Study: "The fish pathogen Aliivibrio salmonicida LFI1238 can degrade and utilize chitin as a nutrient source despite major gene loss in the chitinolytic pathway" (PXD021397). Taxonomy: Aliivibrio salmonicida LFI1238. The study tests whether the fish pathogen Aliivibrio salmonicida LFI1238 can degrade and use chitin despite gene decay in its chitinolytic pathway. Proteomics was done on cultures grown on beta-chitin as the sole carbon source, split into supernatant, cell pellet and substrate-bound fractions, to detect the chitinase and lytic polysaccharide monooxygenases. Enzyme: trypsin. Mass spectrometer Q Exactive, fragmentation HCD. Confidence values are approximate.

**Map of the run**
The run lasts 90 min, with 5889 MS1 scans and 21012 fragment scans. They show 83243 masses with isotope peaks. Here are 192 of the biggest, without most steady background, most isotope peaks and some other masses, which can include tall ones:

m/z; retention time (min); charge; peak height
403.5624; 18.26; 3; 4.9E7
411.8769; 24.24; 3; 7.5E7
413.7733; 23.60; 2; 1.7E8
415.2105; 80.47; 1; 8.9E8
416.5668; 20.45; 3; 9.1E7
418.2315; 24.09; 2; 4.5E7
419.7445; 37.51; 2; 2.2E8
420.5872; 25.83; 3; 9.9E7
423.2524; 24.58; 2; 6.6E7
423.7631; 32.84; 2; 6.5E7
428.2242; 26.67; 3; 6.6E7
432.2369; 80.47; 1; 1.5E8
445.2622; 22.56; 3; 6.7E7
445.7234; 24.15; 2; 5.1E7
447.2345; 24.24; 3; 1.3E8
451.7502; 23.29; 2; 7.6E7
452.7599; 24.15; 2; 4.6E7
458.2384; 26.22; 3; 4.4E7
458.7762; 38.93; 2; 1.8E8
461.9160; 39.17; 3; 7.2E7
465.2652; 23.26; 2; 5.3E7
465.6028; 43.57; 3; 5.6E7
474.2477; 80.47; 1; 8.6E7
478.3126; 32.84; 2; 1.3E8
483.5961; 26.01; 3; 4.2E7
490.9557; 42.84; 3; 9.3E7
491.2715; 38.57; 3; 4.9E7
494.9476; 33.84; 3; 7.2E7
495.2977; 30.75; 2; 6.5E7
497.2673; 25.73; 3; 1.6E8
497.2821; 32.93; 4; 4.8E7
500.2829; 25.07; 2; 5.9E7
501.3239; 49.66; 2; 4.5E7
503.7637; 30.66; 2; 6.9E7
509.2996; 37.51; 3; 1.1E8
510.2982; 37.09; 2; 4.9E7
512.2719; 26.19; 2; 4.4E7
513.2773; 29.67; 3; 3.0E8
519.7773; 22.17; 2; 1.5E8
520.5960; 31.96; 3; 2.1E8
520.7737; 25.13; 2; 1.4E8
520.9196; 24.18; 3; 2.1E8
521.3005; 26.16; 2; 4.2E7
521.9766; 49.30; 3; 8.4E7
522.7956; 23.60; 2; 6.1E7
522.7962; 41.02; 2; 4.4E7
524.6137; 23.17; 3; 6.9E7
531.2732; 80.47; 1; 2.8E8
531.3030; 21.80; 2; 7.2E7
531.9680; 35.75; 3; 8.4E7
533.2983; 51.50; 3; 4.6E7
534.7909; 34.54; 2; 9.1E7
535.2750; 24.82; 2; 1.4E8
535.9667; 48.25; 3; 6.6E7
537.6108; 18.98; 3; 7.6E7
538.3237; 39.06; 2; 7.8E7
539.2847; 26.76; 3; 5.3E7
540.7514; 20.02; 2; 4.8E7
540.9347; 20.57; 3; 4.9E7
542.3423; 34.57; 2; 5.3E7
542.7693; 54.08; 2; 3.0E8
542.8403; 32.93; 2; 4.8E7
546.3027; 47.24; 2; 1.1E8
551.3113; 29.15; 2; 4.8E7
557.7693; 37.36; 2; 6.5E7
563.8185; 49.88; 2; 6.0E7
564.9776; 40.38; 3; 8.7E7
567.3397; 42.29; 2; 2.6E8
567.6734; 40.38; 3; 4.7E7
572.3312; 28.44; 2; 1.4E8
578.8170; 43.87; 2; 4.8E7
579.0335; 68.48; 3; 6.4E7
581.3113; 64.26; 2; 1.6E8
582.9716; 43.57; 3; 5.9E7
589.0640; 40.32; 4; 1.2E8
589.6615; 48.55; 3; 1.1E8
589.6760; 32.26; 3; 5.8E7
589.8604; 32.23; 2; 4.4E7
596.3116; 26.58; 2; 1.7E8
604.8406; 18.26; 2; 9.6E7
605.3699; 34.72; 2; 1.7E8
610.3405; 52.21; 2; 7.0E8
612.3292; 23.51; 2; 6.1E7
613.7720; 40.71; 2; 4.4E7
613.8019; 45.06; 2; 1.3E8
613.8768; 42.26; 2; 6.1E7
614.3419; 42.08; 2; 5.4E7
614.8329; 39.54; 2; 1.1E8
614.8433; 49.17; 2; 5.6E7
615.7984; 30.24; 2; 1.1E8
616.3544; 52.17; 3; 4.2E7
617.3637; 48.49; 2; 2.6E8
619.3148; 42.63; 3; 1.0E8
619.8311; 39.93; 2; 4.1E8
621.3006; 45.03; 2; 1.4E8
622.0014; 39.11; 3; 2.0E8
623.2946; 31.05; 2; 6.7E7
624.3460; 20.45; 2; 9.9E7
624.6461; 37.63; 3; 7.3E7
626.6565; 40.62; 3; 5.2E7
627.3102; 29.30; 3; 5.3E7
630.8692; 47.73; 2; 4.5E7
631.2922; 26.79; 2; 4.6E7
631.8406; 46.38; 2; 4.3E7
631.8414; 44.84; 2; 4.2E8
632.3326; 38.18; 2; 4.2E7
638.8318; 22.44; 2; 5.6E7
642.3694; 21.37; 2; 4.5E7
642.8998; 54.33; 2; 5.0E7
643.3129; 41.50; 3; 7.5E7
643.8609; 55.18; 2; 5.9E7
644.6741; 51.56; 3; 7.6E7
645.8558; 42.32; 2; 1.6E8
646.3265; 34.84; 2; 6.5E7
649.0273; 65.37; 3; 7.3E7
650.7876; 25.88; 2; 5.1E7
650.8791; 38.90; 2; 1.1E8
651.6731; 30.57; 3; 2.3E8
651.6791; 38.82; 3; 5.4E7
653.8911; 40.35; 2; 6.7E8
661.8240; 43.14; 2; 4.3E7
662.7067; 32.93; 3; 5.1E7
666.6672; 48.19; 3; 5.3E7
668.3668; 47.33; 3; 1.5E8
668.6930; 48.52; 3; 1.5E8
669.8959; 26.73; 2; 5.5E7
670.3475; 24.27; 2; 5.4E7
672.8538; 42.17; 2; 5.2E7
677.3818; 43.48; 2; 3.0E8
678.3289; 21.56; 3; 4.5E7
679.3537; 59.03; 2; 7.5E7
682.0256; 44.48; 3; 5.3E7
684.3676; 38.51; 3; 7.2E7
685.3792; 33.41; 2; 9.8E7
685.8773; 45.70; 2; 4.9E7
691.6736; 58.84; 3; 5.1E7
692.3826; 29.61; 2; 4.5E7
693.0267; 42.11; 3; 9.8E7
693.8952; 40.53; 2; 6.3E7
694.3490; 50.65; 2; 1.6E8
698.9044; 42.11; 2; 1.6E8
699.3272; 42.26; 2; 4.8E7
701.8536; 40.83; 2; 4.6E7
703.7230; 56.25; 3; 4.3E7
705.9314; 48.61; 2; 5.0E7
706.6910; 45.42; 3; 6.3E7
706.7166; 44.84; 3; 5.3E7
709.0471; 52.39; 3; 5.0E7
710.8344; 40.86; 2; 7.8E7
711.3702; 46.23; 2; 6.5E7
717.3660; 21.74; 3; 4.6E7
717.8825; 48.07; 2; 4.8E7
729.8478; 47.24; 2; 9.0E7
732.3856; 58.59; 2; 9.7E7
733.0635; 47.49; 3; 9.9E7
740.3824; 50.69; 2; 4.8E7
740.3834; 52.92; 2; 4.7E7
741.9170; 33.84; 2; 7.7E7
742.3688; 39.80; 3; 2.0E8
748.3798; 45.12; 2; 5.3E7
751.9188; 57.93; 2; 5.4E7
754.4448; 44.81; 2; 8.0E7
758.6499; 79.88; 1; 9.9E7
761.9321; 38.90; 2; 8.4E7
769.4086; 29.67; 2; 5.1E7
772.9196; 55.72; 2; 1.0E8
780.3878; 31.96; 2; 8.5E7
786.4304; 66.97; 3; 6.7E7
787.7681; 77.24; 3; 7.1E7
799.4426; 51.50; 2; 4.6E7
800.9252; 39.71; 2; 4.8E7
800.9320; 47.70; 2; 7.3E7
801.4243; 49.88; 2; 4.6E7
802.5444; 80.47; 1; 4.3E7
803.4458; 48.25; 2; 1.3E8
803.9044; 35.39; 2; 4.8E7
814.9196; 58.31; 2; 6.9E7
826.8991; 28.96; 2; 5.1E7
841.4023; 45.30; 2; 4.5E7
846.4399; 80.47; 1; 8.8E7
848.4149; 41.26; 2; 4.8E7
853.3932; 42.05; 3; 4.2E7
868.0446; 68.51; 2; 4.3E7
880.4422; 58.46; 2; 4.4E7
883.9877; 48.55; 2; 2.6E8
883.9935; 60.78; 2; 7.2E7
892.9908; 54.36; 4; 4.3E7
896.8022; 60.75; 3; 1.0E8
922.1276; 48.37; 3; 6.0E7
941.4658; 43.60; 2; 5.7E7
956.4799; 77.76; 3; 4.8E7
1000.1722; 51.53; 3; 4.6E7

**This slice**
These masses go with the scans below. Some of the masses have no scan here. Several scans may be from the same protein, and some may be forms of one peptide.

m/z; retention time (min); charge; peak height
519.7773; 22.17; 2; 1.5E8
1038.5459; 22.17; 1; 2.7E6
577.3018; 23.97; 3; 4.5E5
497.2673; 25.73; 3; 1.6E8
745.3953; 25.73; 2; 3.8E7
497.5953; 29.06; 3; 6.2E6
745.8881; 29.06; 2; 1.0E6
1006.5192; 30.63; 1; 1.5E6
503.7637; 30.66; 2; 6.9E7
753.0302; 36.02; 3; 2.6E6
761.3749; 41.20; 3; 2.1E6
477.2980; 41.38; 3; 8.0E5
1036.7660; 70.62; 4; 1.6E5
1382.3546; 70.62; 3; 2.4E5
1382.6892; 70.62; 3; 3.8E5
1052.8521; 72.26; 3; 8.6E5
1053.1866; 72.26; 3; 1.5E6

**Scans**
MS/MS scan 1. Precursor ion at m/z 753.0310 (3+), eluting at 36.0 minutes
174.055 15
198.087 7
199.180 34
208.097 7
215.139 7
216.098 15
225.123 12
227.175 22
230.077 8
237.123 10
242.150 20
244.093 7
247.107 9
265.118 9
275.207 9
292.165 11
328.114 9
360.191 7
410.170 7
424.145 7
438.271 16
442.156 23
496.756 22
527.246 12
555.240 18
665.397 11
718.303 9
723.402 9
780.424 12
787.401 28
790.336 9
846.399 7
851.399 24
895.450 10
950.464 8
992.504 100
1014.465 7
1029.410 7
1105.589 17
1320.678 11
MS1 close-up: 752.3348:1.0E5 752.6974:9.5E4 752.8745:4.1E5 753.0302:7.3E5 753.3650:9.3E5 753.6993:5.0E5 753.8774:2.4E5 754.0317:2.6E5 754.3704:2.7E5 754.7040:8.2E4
Candidate: IQDNTW[Dioxidation]FSQLPDDNIYKK, very likely, 85%
Annotated peaks:
- y2, 275.21
- y3, 438.27
- y5, 665.40
- y6, 780.42
- y7, 895.45
- y8, 992.50
- y8^2, 496.76
- y9, 1105.59
- y11, 1320.68
- b2, 242.15
- b6, 790.34
- b2-17, 225.12
- b5-17, 555.24
- NT-18 internal, 198.09
- NT internal, 216.10
- DN internal, 230.08
- QD internal, 244.09
- YK internal, 292.17
- PDD internal, 328.11
- PDDN internal, 442.16
- PDDNIY internal, 718.30

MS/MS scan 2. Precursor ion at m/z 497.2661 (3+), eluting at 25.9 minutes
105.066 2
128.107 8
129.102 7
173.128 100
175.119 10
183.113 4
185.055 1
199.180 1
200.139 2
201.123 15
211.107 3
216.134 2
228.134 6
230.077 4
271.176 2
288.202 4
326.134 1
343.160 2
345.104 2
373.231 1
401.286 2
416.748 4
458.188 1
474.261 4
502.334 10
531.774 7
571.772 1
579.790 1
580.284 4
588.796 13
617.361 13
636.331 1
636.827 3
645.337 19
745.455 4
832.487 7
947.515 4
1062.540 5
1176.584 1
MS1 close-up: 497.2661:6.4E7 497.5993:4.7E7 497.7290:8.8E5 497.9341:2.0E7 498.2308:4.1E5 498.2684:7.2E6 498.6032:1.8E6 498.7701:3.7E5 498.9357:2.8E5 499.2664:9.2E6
Candidate: SILNDDSKDTILR, near certain, 99%
Annotated peaks:
- y1, 175.12
- y2, 288.20
- y3, 401.29
- y4, 502.33
- y5, 617.36
- y6, 745.46
- y6^2, 373.23
- y7, 832.49
- y7^2, 416.75
- y8, 947.52
- y8^2, 474.26
- y9, 1062.54
- y9^2, 531.77
- y10, 1176.58
- y10^2, 588.80
- y11^2, 645.34
- b2, 201.12
- y2-17, 271.18
- y10-18^2, 579.79
- y10-17^2, 580.28
- y11-18^2, 636.33
- y11-17^2, 636.83
- b2-18, 183.11
- a2, 173.13
- LN-28 internal, 200.14
- SK internal, 216.13
- LN internal, 228.13
- ND internal, 230.08
- LND internal, 343.16
- NDD internal, 345.10
- LNDD internal, 458.19

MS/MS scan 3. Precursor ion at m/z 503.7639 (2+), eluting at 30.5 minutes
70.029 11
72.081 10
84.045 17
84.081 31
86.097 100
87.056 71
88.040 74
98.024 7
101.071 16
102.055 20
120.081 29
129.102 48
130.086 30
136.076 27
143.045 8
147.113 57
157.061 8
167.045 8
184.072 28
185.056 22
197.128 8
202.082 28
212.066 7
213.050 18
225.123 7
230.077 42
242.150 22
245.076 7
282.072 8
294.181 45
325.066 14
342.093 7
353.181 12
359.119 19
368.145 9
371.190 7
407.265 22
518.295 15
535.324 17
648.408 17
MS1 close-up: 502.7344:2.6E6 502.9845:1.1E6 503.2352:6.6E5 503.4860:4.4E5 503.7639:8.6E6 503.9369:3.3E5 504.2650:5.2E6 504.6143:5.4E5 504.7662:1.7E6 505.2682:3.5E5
Candidate: NDEIQLFK, near certain, 99%
Annotated peaks:
- y1, 147.11
- y2, 294.18
- y3, 407.27
- y4, 535.32
- y5, 648.41
- b2, 230.08
- b3, 359.12
- y1-18, 129.10
- y1-17, 130.09
- y4-17, 518.30
- b2-18, 212.07
- b2-17, 213.05
- b3-17, 342.09
- a1, 87.06
- a2, 202.08
- IQ internal, 242.15
- DE internal, 245.08
- EIQ-18 internal, 353.18
- EIQ internal, 371.19
- imm E-18, 84.05
- imm K-17, 84.08
- imm L/I, 86.10
- imm D, 88.04
- imm Q, 101.07
- imm E, 102.06
- imm F, 120.08

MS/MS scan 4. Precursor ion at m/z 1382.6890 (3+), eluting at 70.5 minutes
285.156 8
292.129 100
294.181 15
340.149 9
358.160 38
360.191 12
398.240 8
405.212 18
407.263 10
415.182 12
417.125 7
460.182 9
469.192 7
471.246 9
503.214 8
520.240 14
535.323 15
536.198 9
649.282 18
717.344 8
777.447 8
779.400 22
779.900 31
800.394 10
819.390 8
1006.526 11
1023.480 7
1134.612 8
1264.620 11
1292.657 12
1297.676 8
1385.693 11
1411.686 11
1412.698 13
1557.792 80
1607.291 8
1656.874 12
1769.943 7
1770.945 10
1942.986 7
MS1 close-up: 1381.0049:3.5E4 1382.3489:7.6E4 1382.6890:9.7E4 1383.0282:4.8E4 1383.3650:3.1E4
Candidate: YQIDEIGINITDWGIN[Deamidated]LDEGDIVPYYKNDEIQLFK with an M+1 precursor, toss-up, 55%; alternatively YQIDEIGINITDWGINLDEGDIVPYYKNDEIQLFK with an M+2 precursor, long shot, 30%
Deamidation and a 13C precursor both add about 1 Da.
Annotated peaks, assuming the first:
- y2, 294.18
- y3, 407.26
- y4, 535.32
- y6, 777.45
- y8, 1006.53
- y9, 1134.61
- y10, 1297.68
- y12, 1557.79
- y12^2, 779.40
- y13, 1656.87
- y14, 1769.94
- y22^2, 1292.66
- y23^2, 1385.69
- y27^2, 1607.29
- b2, 292.13
- b3, 405.21
- b4, 520.24
- b5, 649.28
- b7, 819.39
- b4-17, 503.21
- GIN internal, 285.16
- IDE-18 internal, 340.15
- IDE internal, 358.16
- VPY internal, 360.19
- IGIN internal, 398.24
- DEIG internal, 415.18
- DEGD internal, 417.13
- TDWG internal, 460.18
- IDEI internal, 471.25
- y12^2 13C, 779.90
- y14 13C, 1770.95

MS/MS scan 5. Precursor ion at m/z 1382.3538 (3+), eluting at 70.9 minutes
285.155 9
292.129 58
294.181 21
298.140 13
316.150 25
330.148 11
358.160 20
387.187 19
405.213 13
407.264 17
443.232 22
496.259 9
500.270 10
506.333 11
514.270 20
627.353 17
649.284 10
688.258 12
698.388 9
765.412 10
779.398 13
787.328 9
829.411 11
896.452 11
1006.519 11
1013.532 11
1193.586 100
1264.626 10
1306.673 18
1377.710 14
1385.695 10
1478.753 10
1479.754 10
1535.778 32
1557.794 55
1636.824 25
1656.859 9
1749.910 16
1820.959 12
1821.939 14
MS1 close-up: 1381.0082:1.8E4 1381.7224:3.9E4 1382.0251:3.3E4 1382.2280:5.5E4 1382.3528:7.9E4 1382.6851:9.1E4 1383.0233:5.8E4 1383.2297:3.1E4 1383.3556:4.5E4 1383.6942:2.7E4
Candidate: YQIDEIGINITDWGINLDEGDIVPYYKNDEIQLFK with an M+1 precursor, toss-up, 50%; alternatively YQIDEIGINITDWGIN[Deamidated]LDEGDIVPYYKNDEIQLFK, long shot, 5%
Deamidation and a 13C precursor both add about 1 Da.
Annotated peaks, assuming the first:
- y2, 294.18
- y3, 407.26
- y8, 1006.52
- y12, 1557.79
- y12^2, 779.40
- y13, 1656.86
- b2, 292.13
- b3, 405.21
- b5, 649.28
- GIN internal, 285.16
- IDE internal, 358.16

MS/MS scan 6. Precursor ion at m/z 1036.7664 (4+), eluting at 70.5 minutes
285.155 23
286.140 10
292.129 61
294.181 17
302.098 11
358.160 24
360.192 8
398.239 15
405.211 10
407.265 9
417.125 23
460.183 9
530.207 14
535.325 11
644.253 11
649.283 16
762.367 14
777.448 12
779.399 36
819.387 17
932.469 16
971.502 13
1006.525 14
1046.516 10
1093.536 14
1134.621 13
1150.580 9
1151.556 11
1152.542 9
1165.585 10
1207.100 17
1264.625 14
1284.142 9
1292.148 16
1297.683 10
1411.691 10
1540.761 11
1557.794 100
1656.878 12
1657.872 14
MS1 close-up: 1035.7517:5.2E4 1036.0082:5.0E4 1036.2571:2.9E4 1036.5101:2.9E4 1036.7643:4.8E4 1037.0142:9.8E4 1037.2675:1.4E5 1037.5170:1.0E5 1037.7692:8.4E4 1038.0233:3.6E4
Against scan 3, the neutral mass is about 3137.52 Da heavier. Shared peaks include that scan's y2, y3 and y4.
Candidate: YQIDEIGINITDWGINLDEGDIVPYYKNDEIQLFK, near certain, 99%
Annotated peaks:
- y2, 294.18
- y3, 407.27
- y4, 535.33
- y6, 777.45
- y8, 1006.53
- y9, 1134.62
- y10, 1297.68
- y12, 1557.79
- y12^2, 779.40
- y13, 1656.88
- y16^2, 971.50
- y18^2, 1093.54
- y20^2, 1207.10
- y22^2, 1292.15
- b2, 292.13
- b3, 405.21
- b5, 649.28
- b6, 762.37
- b7, 819.39
- b8, 932.47
- b9, 1046.52
- y12-17, 1540.76
- GIN internal, 285.16
- GDI internal, 286.14
- DEG internal, 302.10
- IDE internal, 358.16
- VPY internal, 360.19
- IGIN internal, 398.24
- DEGD internal, 417.13
- TDWG internal, 460.18
- y13 13C, 1657.87

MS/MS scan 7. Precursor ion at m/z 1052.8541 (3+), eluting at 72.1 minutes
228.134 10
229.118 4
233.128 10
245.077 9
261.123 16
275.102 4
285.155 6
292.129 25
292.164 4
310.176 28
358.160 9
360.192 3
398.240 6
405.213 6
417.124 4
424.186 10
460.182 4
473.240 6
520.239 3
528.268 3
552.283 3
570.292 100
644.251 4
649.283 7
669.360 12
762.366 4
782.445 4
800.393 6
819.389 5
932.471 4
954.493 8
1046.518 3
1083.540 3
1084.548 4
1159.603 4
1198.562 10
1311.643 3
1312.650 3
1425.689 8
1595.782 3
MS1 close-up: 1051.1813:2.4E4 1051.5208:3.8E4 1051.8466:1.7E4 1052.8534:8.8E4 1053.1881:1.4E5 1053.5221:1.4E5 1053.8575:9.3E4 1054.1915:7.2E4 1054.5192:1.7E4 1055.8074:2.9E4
Compared with scan 6, this peptide measures about 987.50 Da lighter. Shared peaks include scan 6's b2, b3, b5, b6, b7, b8 and b9. Moved by the same mass: that scan's y12 to 570.29 (y4 here).
Candidate: YQIDEIGINITDWGINLDEGDIVPYYK, near certain, 99%
Annotated peaks:
- y2, 310.18
- y3, 473.24
- y4, 570.29
- y5, 669.36
- y6, 782.45
- y8, 954.49
- y9, 1083.54
- y10, 1198.56
- y11, 1311.64
- y12, 1425.69
- y14, 1595.78
- b2, 292.13
- b3, 405.21
- b4, 520.24
- b5, 649.28
- b6, 762.37
- b7, 819.39
- b8, 932.47
- b9, 1046.52
- b10, 1159.60
- y2-18, 292.16
- y4-18, 552.28
- b2-17, 275.10
- IN internal, 228.13
- ID internal, 229.12
- PY-28 internal, 233.13
- DE internal, 245.08
- PY internal, 261.12
- GIN internal, 285.16
- IDE internal, 358.16
- VPY internal, 360.19
- IGIN internal, 398.24
- DEGD internal, 417.12
- PYY internal, 424.19
- TDWG internal, 460.18
- y9 13C, 1084.55
- y11 13C, 1312.65

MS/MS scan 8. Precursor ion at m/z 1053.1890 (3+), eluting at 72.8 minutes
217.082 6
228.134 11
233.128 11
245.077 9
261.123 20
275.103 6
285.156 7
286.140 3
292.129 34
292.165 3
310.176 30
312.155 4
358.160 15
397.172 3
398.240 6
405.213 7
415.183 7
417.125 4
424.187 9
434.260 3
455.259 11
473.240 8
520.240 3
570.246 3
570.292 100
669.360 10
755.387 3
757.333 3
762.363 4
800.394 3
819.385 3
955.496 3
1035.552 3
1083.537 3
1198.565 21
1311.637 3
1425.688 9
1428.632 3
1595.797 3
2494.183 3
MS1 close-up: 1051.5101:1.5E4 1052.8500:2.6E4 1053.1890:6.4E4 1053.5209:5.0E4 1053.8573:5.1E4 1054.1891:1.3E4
Candidate: YQIDEIGINITDWGINLDEGDIVPYYK with an M+1 precursor, near certain, 98%
Annotated peaks:
- y2, 310.18
- y3, 473.24
- y4, 570.29
- y5, 669.36
- y9, 1083.54
- y10, 1198.57
- y11, 1311.64
- y12, 1425.69
- y14, 1595.80
- b2, 292.13
- b3, 405.21
- b4, 520.24
- b6, 762.36
- b7, 819.39
- y2-18, 292.17
- b2-17, 275.10
- TD internal, 217.08
- IN internal, 228.13
- PY-28 internal, 233.13
- DE internal, 245.08
- PY internal, 261.12
- GIN internal, 285.16
- GDI internal, 286.14
- IDE internal, 358.16
- IGIN internal, 398.24
- DEIG internal, 415.18
- DEGD internal, 417.13
- PYY internal, 424.19

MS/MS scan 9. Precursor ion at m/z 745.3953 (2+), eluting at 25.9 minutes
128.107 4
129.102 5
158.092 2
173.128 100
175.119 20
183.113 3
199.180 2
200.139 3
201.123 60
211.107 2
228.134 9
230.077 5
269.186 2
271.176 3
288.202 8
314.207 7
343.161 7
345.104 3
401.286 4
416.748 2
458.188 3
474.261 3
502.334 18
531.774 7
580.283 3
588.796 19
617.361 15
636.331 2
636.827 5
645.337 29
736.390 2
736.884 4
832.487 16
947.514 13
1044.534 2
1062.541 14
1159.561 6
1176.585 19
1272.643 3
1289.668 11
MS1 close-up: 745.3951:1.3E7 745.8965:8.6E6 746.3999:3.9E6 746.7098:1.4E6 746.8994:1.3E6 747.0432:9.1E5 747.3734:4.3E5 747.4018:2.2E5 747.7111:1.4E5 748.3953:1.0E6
Same neutral mass as scan 2, at another charge and at about the same time. Shared peaks include that scan's y7^2, y8, y8^2, y9, y9^2, y10, y10^2 and y11^2.
Candidate: SILNDDSKDTILR, near certain, 99%
Annotated peaks:
- y1, 175.12
- y2, 288.20
- y3, 401.29
- y4, 502.33
- y5, 617.36
- y7, 832.49
- y7^2, 416.75
- y8, 947.51
- y8^2, 474.26
- y9, 1062.54
- y9^2, 531.77
- y10, 1176.59
- y10^2, 588.80
- y11, 1289.67
- y11^2, 645.34
- b2, 201.12
- b3, 314.21
- y1-17, 158.09
- y2-17, 271.18
- y9-18, 1044.53
- y10-17, 1159.56
- y10-17^2, 580.28
- y11-17, 1272.64
- y11-18^2, 636.33
- y11-17^2, 636.83
- b2-18, 183.11
- a2, 173.13
- p-18^2, 736.39
- p-17^2, 736.88
- LN-28 internal, 200.14
- LN internal, 228.13
- ND internal, 230.08
- LND internal, 343.16
- NDD internal, 345.10
- LNDD internal, 458.19

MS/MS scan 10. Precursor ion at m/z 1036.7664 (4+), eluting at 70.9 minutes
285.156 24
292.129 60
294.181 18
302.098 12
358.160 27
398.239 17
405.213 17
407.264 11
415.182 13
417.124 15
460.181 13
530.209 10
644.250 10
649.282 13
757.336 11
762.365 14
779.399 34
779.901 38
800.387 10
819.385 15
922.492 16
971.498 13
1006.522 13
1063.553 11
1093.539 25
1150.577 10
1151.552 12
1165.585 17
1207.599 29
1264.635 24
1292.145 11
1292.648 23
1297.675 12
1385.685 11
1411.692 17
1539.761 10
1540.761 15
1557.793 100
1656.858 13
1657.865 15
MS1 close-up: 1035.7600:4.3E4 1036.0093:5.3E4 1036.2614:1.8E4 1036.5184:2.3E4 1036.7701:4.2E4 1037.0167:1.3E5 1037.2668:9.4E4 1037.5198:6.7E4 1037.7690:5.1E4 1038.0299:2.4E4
The same precursor as scan 6 and at about the same time. Recurring here: scan 6's y8, y10, y12, y12^2, y13, y16^2, y18^2 and y22^2.
Candidate: YQIDEIGINITDWGINLDEGDIVPYYKNDEIQLFK, very likely, 90%
Annotated peaks:
- y2, 294.18
- y3, 407.26
- y8, 1006.52
- y10, 1297.68
- y12, 1557.79
- y12^2, 779.40
- y13, 1656.86
- y16^2, 971.50
- y18^2, 1093.54
- y22^2, 1292.15
- b2, 292.13
- b3, 405.21
- b5, 649.28
- b6, 762.37
- b7, 819.39
- y12-17, 1540.76
- GIN internal, 285.16
- DEG internal, 302.10
- IDE internal, 358.16
- IGIN internal, 398.24
- DEIG internal, 415.18
- DEGD internal, 417.12
- TDWG internal, 460.18
- y12^2 13C, 779.90
- y22^2 13C, 1292.65
- y13 13C, 1657.87

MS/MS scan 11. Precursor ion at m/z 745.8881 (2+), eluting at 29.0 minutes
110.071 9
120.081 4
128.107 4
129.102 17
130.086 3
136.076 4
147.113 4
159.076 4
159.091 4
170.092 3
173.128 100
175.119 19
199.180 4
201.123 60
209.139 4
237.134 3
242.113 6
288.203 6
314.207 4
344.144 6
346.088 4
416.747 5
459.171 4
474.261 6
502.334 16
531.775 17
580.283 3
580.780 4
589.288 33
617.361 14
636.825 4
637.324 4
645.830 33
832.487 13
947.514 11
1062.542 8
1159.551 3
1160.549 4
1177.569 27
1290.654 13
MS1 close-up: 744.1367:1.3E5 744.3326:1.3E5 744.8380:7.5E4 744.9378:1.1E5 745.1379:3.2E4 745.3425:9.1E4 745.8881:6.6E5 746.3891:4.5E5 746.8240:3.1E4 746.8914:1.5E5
Compared with scan 2, the neutral mass is about 0.99 Da heavier. Recurring here: scan 2's y4, y5, y7, y7^2, y8, y8^2, y9 and y9^2. Moved by the same mass, divided by the ion's charge: that scan's y10 to 1177.57, y10^2 to 589.29, y11^2 to 645.83.
Candidate: SILN[Deamidated]DDSKDTILR, near certain, 99%
Annotated peaks:
- y1, 175.12
- y2, 288.20
- y4, 502.33
- y5, 617.36
- y7, 832.49
- y7^2, 416.75
- y8, 947.51
- y8^2, 474.26
- y9, 1062.54
- y9^2, 531.78
- y10, 1177.57
- y10^2, 589.29
- y11, 1290.65
- y11^2, 645.83
- b2, 201.12
- b3, 314.21
- y10-18, 1159.55
- y10-17, 1160.55
- y10-18^2, 580.28
- y10-17^2, 580.78
- y11-18^2, 636.83
- a2, 173.13
- LN[Deamidated]D internal, 344.14
- N[Deamidated]DD internal, 346.09
- LN[Deamidated]DD internal, 459.17
- y11-18^2 13C, 637.32

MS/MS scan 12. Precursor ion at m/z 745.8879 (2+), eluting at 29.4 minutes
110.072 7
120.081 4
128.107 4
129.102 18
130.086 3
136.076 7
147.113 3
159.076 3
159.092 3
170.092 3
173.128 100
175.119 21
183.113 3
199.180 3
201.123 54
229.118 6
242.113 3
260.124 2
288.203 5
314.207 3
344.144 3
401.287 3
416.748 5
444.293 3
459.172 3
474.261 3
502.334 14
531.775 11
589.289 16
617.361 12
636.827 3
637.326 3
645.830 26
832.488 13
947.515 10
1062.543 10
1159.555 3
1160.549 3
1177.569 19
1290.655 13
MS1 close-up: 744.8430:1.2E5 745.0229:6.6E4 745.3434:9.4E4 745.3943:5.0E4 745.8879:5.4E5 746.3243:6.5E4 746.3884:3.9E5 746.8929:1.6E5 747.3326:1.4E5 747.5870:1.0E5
The same precursor as scan 11 and at about the same time. Recurring here: that scan's y8, y8^2, y9, y9^2, y10, y10^2, y11 and y11^2.
Candidate: SILN[Deamidated]DDSKDTILR, near certain, 99%
Annotated peaks:
- y1, 175.12
- y2, 288.20
- y3, 401.29
- y4, 502.33
- y5, 617.36
- y7, 832.49
- y7^2, 416.75
- y8, 947.52
- y8^2, 474.26
- y9, 1062.54
- y9^2, 531.78
- y10, 1177.57
- y10^2, 589.29
- y11, 1290.66
- y11^2, 645.83
- b2, 201.12
- b3, 314.21
- y10-18, 1159.56
- y10-17, 1160.55
- y11-18^2, 636.83
- b2-18, 183.11
- a2, 173.13
- LN[Deamidated] internal, 229.12
- LN[Deamidated]D internal, 344.14
- LN[Deamidated]DD internal, 459.17
- y11-18^2 13C, 637.33

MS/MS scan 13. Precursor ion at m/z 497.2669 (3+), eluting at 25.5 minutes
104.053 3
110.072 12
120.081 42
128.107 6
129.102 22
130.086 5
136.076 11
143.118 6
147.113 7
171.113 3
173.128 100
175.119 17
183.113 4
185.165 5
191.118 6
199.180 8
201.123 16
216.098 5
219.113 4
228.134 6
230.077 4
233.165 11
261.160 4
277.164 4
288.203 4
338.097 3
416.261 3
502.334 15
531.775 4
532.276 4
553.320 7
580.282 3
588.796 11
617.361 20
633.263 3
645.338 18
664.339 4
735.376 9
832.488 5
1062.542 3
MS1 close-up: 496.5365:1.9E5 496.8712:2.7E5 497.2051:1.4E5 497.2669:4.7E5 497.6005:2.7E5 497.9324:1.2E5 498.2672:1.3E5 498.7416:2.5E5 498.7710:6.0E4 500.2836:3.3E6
Same precursor as scan 2 and at about the same time. Recurring here: that scan's y2, y4, y5, y7, y9, y9^2, y10^2 and y11^2.
Candidate: SILNDDSKDTILR, near certain, 99%
Annotated peaks:
- y1, 175.12
- y2, 288.20
- y4, 502.33
- y5, 617.36
- y7, 832.49
- y9, 1062.54
- y9^2, 531.78
- y10^2, 588.80
- y11^2, 645.34
- b2, 201.12
- y10-17^2, 580.28
- b2-18, 183.11
- a2, 173.13
- LN internal, 228.13
- ND internal, 230.08
- y9^2 13C, 532.28

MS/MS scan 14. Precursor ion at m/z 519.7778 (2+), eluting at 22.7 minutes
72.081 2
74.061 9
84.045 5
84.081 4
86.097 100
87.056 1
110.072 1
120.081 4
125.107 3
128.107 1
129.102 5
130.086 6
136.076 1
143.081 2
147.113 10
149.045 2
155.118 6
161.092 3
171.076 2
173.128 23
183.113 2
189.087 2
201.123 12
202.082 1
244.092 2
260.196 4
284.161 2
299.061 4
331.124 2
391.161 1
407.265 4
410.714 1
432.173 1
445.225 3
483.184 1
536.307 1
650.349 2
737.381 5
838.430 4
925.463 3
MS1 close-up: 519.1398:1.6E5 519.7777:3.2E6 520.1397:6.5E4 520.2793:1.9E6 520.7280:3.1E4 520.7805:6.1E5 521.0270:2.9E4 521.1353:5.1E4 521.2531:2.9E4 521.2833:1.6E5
Candidate: LSTSNEFLK, near certain, 99%
Annotated peaks:
- y1, 147.11
- y2, 260.20
- y3, 407.27
- y4, 536.31
- y5, 650.35
- y6, 737.38
- y7, 838.43
- y8, 925.46
- b2, 201.12
- y1-18, 129.10
- y1-17, 130.09
- y7-18^2, 410.71
- b2-18, 183.11
- b3-18, 284.16
- a2, 173.13
- ST-28 internal, 161.09
- ST-18 internal, 171.08
- ST internal, 189.09
- SN internal, 202.08
- NE internal, 244.09
- SNE internal, 331.12
- NEF internal, 391.16
- TSNE internal, 432.17
- imm T, 74.06
- imm E-18, 84.05
- imm K-17, 84.08
- imm L/I, 86.10
- imm N, 87.06
- imm F, 120.08

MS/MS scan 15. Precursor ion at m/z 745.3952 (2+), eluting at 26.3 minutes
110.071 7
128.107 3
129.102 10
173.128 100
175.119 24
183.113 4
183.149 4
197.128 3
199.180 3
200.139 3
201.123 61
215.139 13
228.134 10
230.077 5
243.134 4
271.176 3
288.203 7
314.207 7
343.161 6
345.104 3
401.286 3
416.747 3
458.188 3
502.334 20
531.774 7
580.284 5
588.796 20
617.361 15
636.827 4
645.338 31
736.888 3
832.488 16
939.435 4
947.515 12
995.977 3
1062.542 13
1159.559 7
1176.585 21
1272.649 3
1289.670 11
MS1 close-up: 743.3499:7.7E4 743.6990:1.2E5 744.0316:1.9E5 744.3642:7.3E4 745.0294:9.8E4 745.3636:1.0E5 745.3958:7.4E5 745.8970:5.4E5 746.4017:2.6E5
Same precursor as scan 9 and at about the same time. Shared peaks include scan 9's y7^2, y8, y9, y9^2, y10, y10^2, y11 and y11^2.
Candidate: SILNDDSKDTILR, near certain, 99%
Annotated peaks:
- y1, 175.12
- y2, 288.20
- y3, 401.29
- y4, 502.33
- y5, 617.36
- y7, 832.49
- y7^2, 416.75
- y8, 947.52
- y9, 1062.54
- y9^2, 531.77
- y10, 1176.59
- y10^2, 588.80
- y11, 1289.67
- y11^2, 645.34
- b2, 201.12
- b3, 314.21
- y2-17, 271.18
- y10-17, 1159.56
- y10-17^2, 580.28
- y11-17, 1272.65
- y11-17^2, 636.83
- b2-18, 183.11
- a2, 173.13
- p-17^2, 736.89
- TI-18 internal, 197.13
- LN-28 internal, 200.14
- TI internal, 215.14
- LN internal, 228.13
- ND internal, 230.08
- LND internal, 343.16
- NDD internal, 345.10
- LNDD internal, 458.19

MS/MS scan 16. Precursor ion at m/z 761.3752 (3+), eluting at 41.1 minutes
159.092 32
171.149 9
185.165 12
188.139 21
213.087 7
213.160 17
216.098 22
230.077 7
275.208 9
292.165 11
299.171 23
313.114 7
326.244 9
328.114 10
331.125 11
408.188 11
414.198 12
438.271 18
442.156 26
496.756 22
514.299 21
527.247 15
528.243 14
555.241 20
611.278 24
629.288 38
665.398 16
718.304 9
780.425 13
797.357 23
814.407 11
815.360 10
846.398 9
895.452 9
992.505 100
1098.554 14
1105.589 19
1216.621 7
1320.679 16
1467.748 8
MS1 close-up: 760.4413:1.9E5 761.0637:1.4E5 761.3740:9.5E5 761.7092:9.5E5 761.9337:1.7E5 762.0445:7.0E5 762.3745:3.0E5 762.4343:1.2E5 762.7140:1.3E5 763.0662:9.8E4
Compared with scan 1, this peptide measures about 25.03 Da heavier. Shared peaks include scan 1's y3, y5, y6, y7, y8, y8^2, y9 and y11.
Candidate: [Carbamidomethyl]-IQDNTWFSQLPDDNIYKK, likely, 75%
Annotated peaks:
- y2, 275.21
- y3, 438.27
- y5, 665.40
- y6, 780.43
- y7, 895.45
- y8, 992.51
- y8^2, 496.76
- y9, 1105.59
- y11, 1320.68
- y12, 1467.75
- b2, 299.17
- b3, 414.20
- b4, 528.24
- b5, 629.29
- y10-17, 1216.62
- b5-18, 611.28
- b6-18, 797.36
- PD internal, 213.09
- NT internal, 216.10
- DN internal, 230.08
- YK internal, 292.17
- DNT-18 internal, 313.11
- PDD internal, 328.11
- DNT internal, 331.13
- PDDN internal, 442.16
- PDDNI internal, 555.24
- PDDNIY internal, 718.30
- imm W, 159.09

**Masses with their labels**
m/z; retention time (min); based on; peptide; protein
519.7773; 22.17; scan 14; LSTSNEFLK; Exported protein, putative phage protein (B6EGM7)
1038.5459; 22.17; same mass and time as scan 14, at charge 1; LSTSNEFLK; Exported protein, putative phage protein (B6EGM7)
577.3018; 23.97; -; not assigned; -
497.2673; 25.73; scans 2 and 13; SILNDDSKDTILR; Exported protein, putative phage protein (B6EGM7)
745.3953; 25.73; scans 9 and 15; SILNDDSKDTILR; Exported protein, putative phage protein (B6EGM7)
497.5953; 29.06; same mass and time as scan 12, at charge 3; SILN[Deamidated]DDSKDTILR; Exported protein, putative phage protein (B6EGM7)
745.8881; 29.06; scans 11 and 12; SILN[Deamidated]DDSKDTILR; Exported protein, putative phage protein (B6EGM7)
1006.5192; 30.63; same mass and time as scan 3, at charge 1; NDEIQLFK; Exported protein, putative phage protein (B6EGM7)
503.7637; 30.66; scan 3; NDEIQLFK; Exported protein, putative phage protein (B6EGM7)
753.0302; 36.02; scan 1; IQDNTW[Dioxidation]FSQLPDDNIYKK; Exported protein, putative phage protein (B6EGM7)
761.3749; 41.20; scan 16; [Carbamidomethyl]-IQDNTWFSQLPDDNIYKK (uncertain); Exported protein, putative phage protein (B6EGM7), if the peptide is right
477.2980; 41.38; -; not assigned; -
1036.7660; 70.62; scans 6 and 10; YQIDEIGINITDWGINLDEGDIVPYYKNDEIQLFK; Exported protein, putative phage protein (B6EGM7)
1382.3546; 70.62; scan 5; YQIDEIGINITDWGINLDEGDIVPYYKNDEIQLFK with an M+1 precursor (only a guess); Exported protein, putative phage protein (B6EGM7), if the peptide is right
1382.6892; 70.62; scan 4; YQIDEIGINITDWGIN[Deamidated]LDEGDIVPYYKNDEIQLFK with an M+1 precursor (uncertain); Exported protein, putative phage protein (B6EGM7)
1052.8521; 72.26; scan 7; YQIDEIGINITDWGINLDEGDIVPYYK; Exported protein, putative phage protein (B6EGM7)
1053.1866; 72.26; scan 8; YQIDEIGINITDWGINLDEGDIVPYYK with an M+1 precursor; Exported protein, putative phage protein (B6EGM7)

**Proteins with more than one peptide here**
- Scans 1, 2, 3, 4, 6, 7, 8, 9, 10, 11, 12, 13, 14 and 15: 6 peptides of Exported protein, putative phage protein (VSAL_I1922, B6EGM7). These scans cover residues 360-377 and 381-437 of its 741 residues. Scans 5 and 16 may belong here too.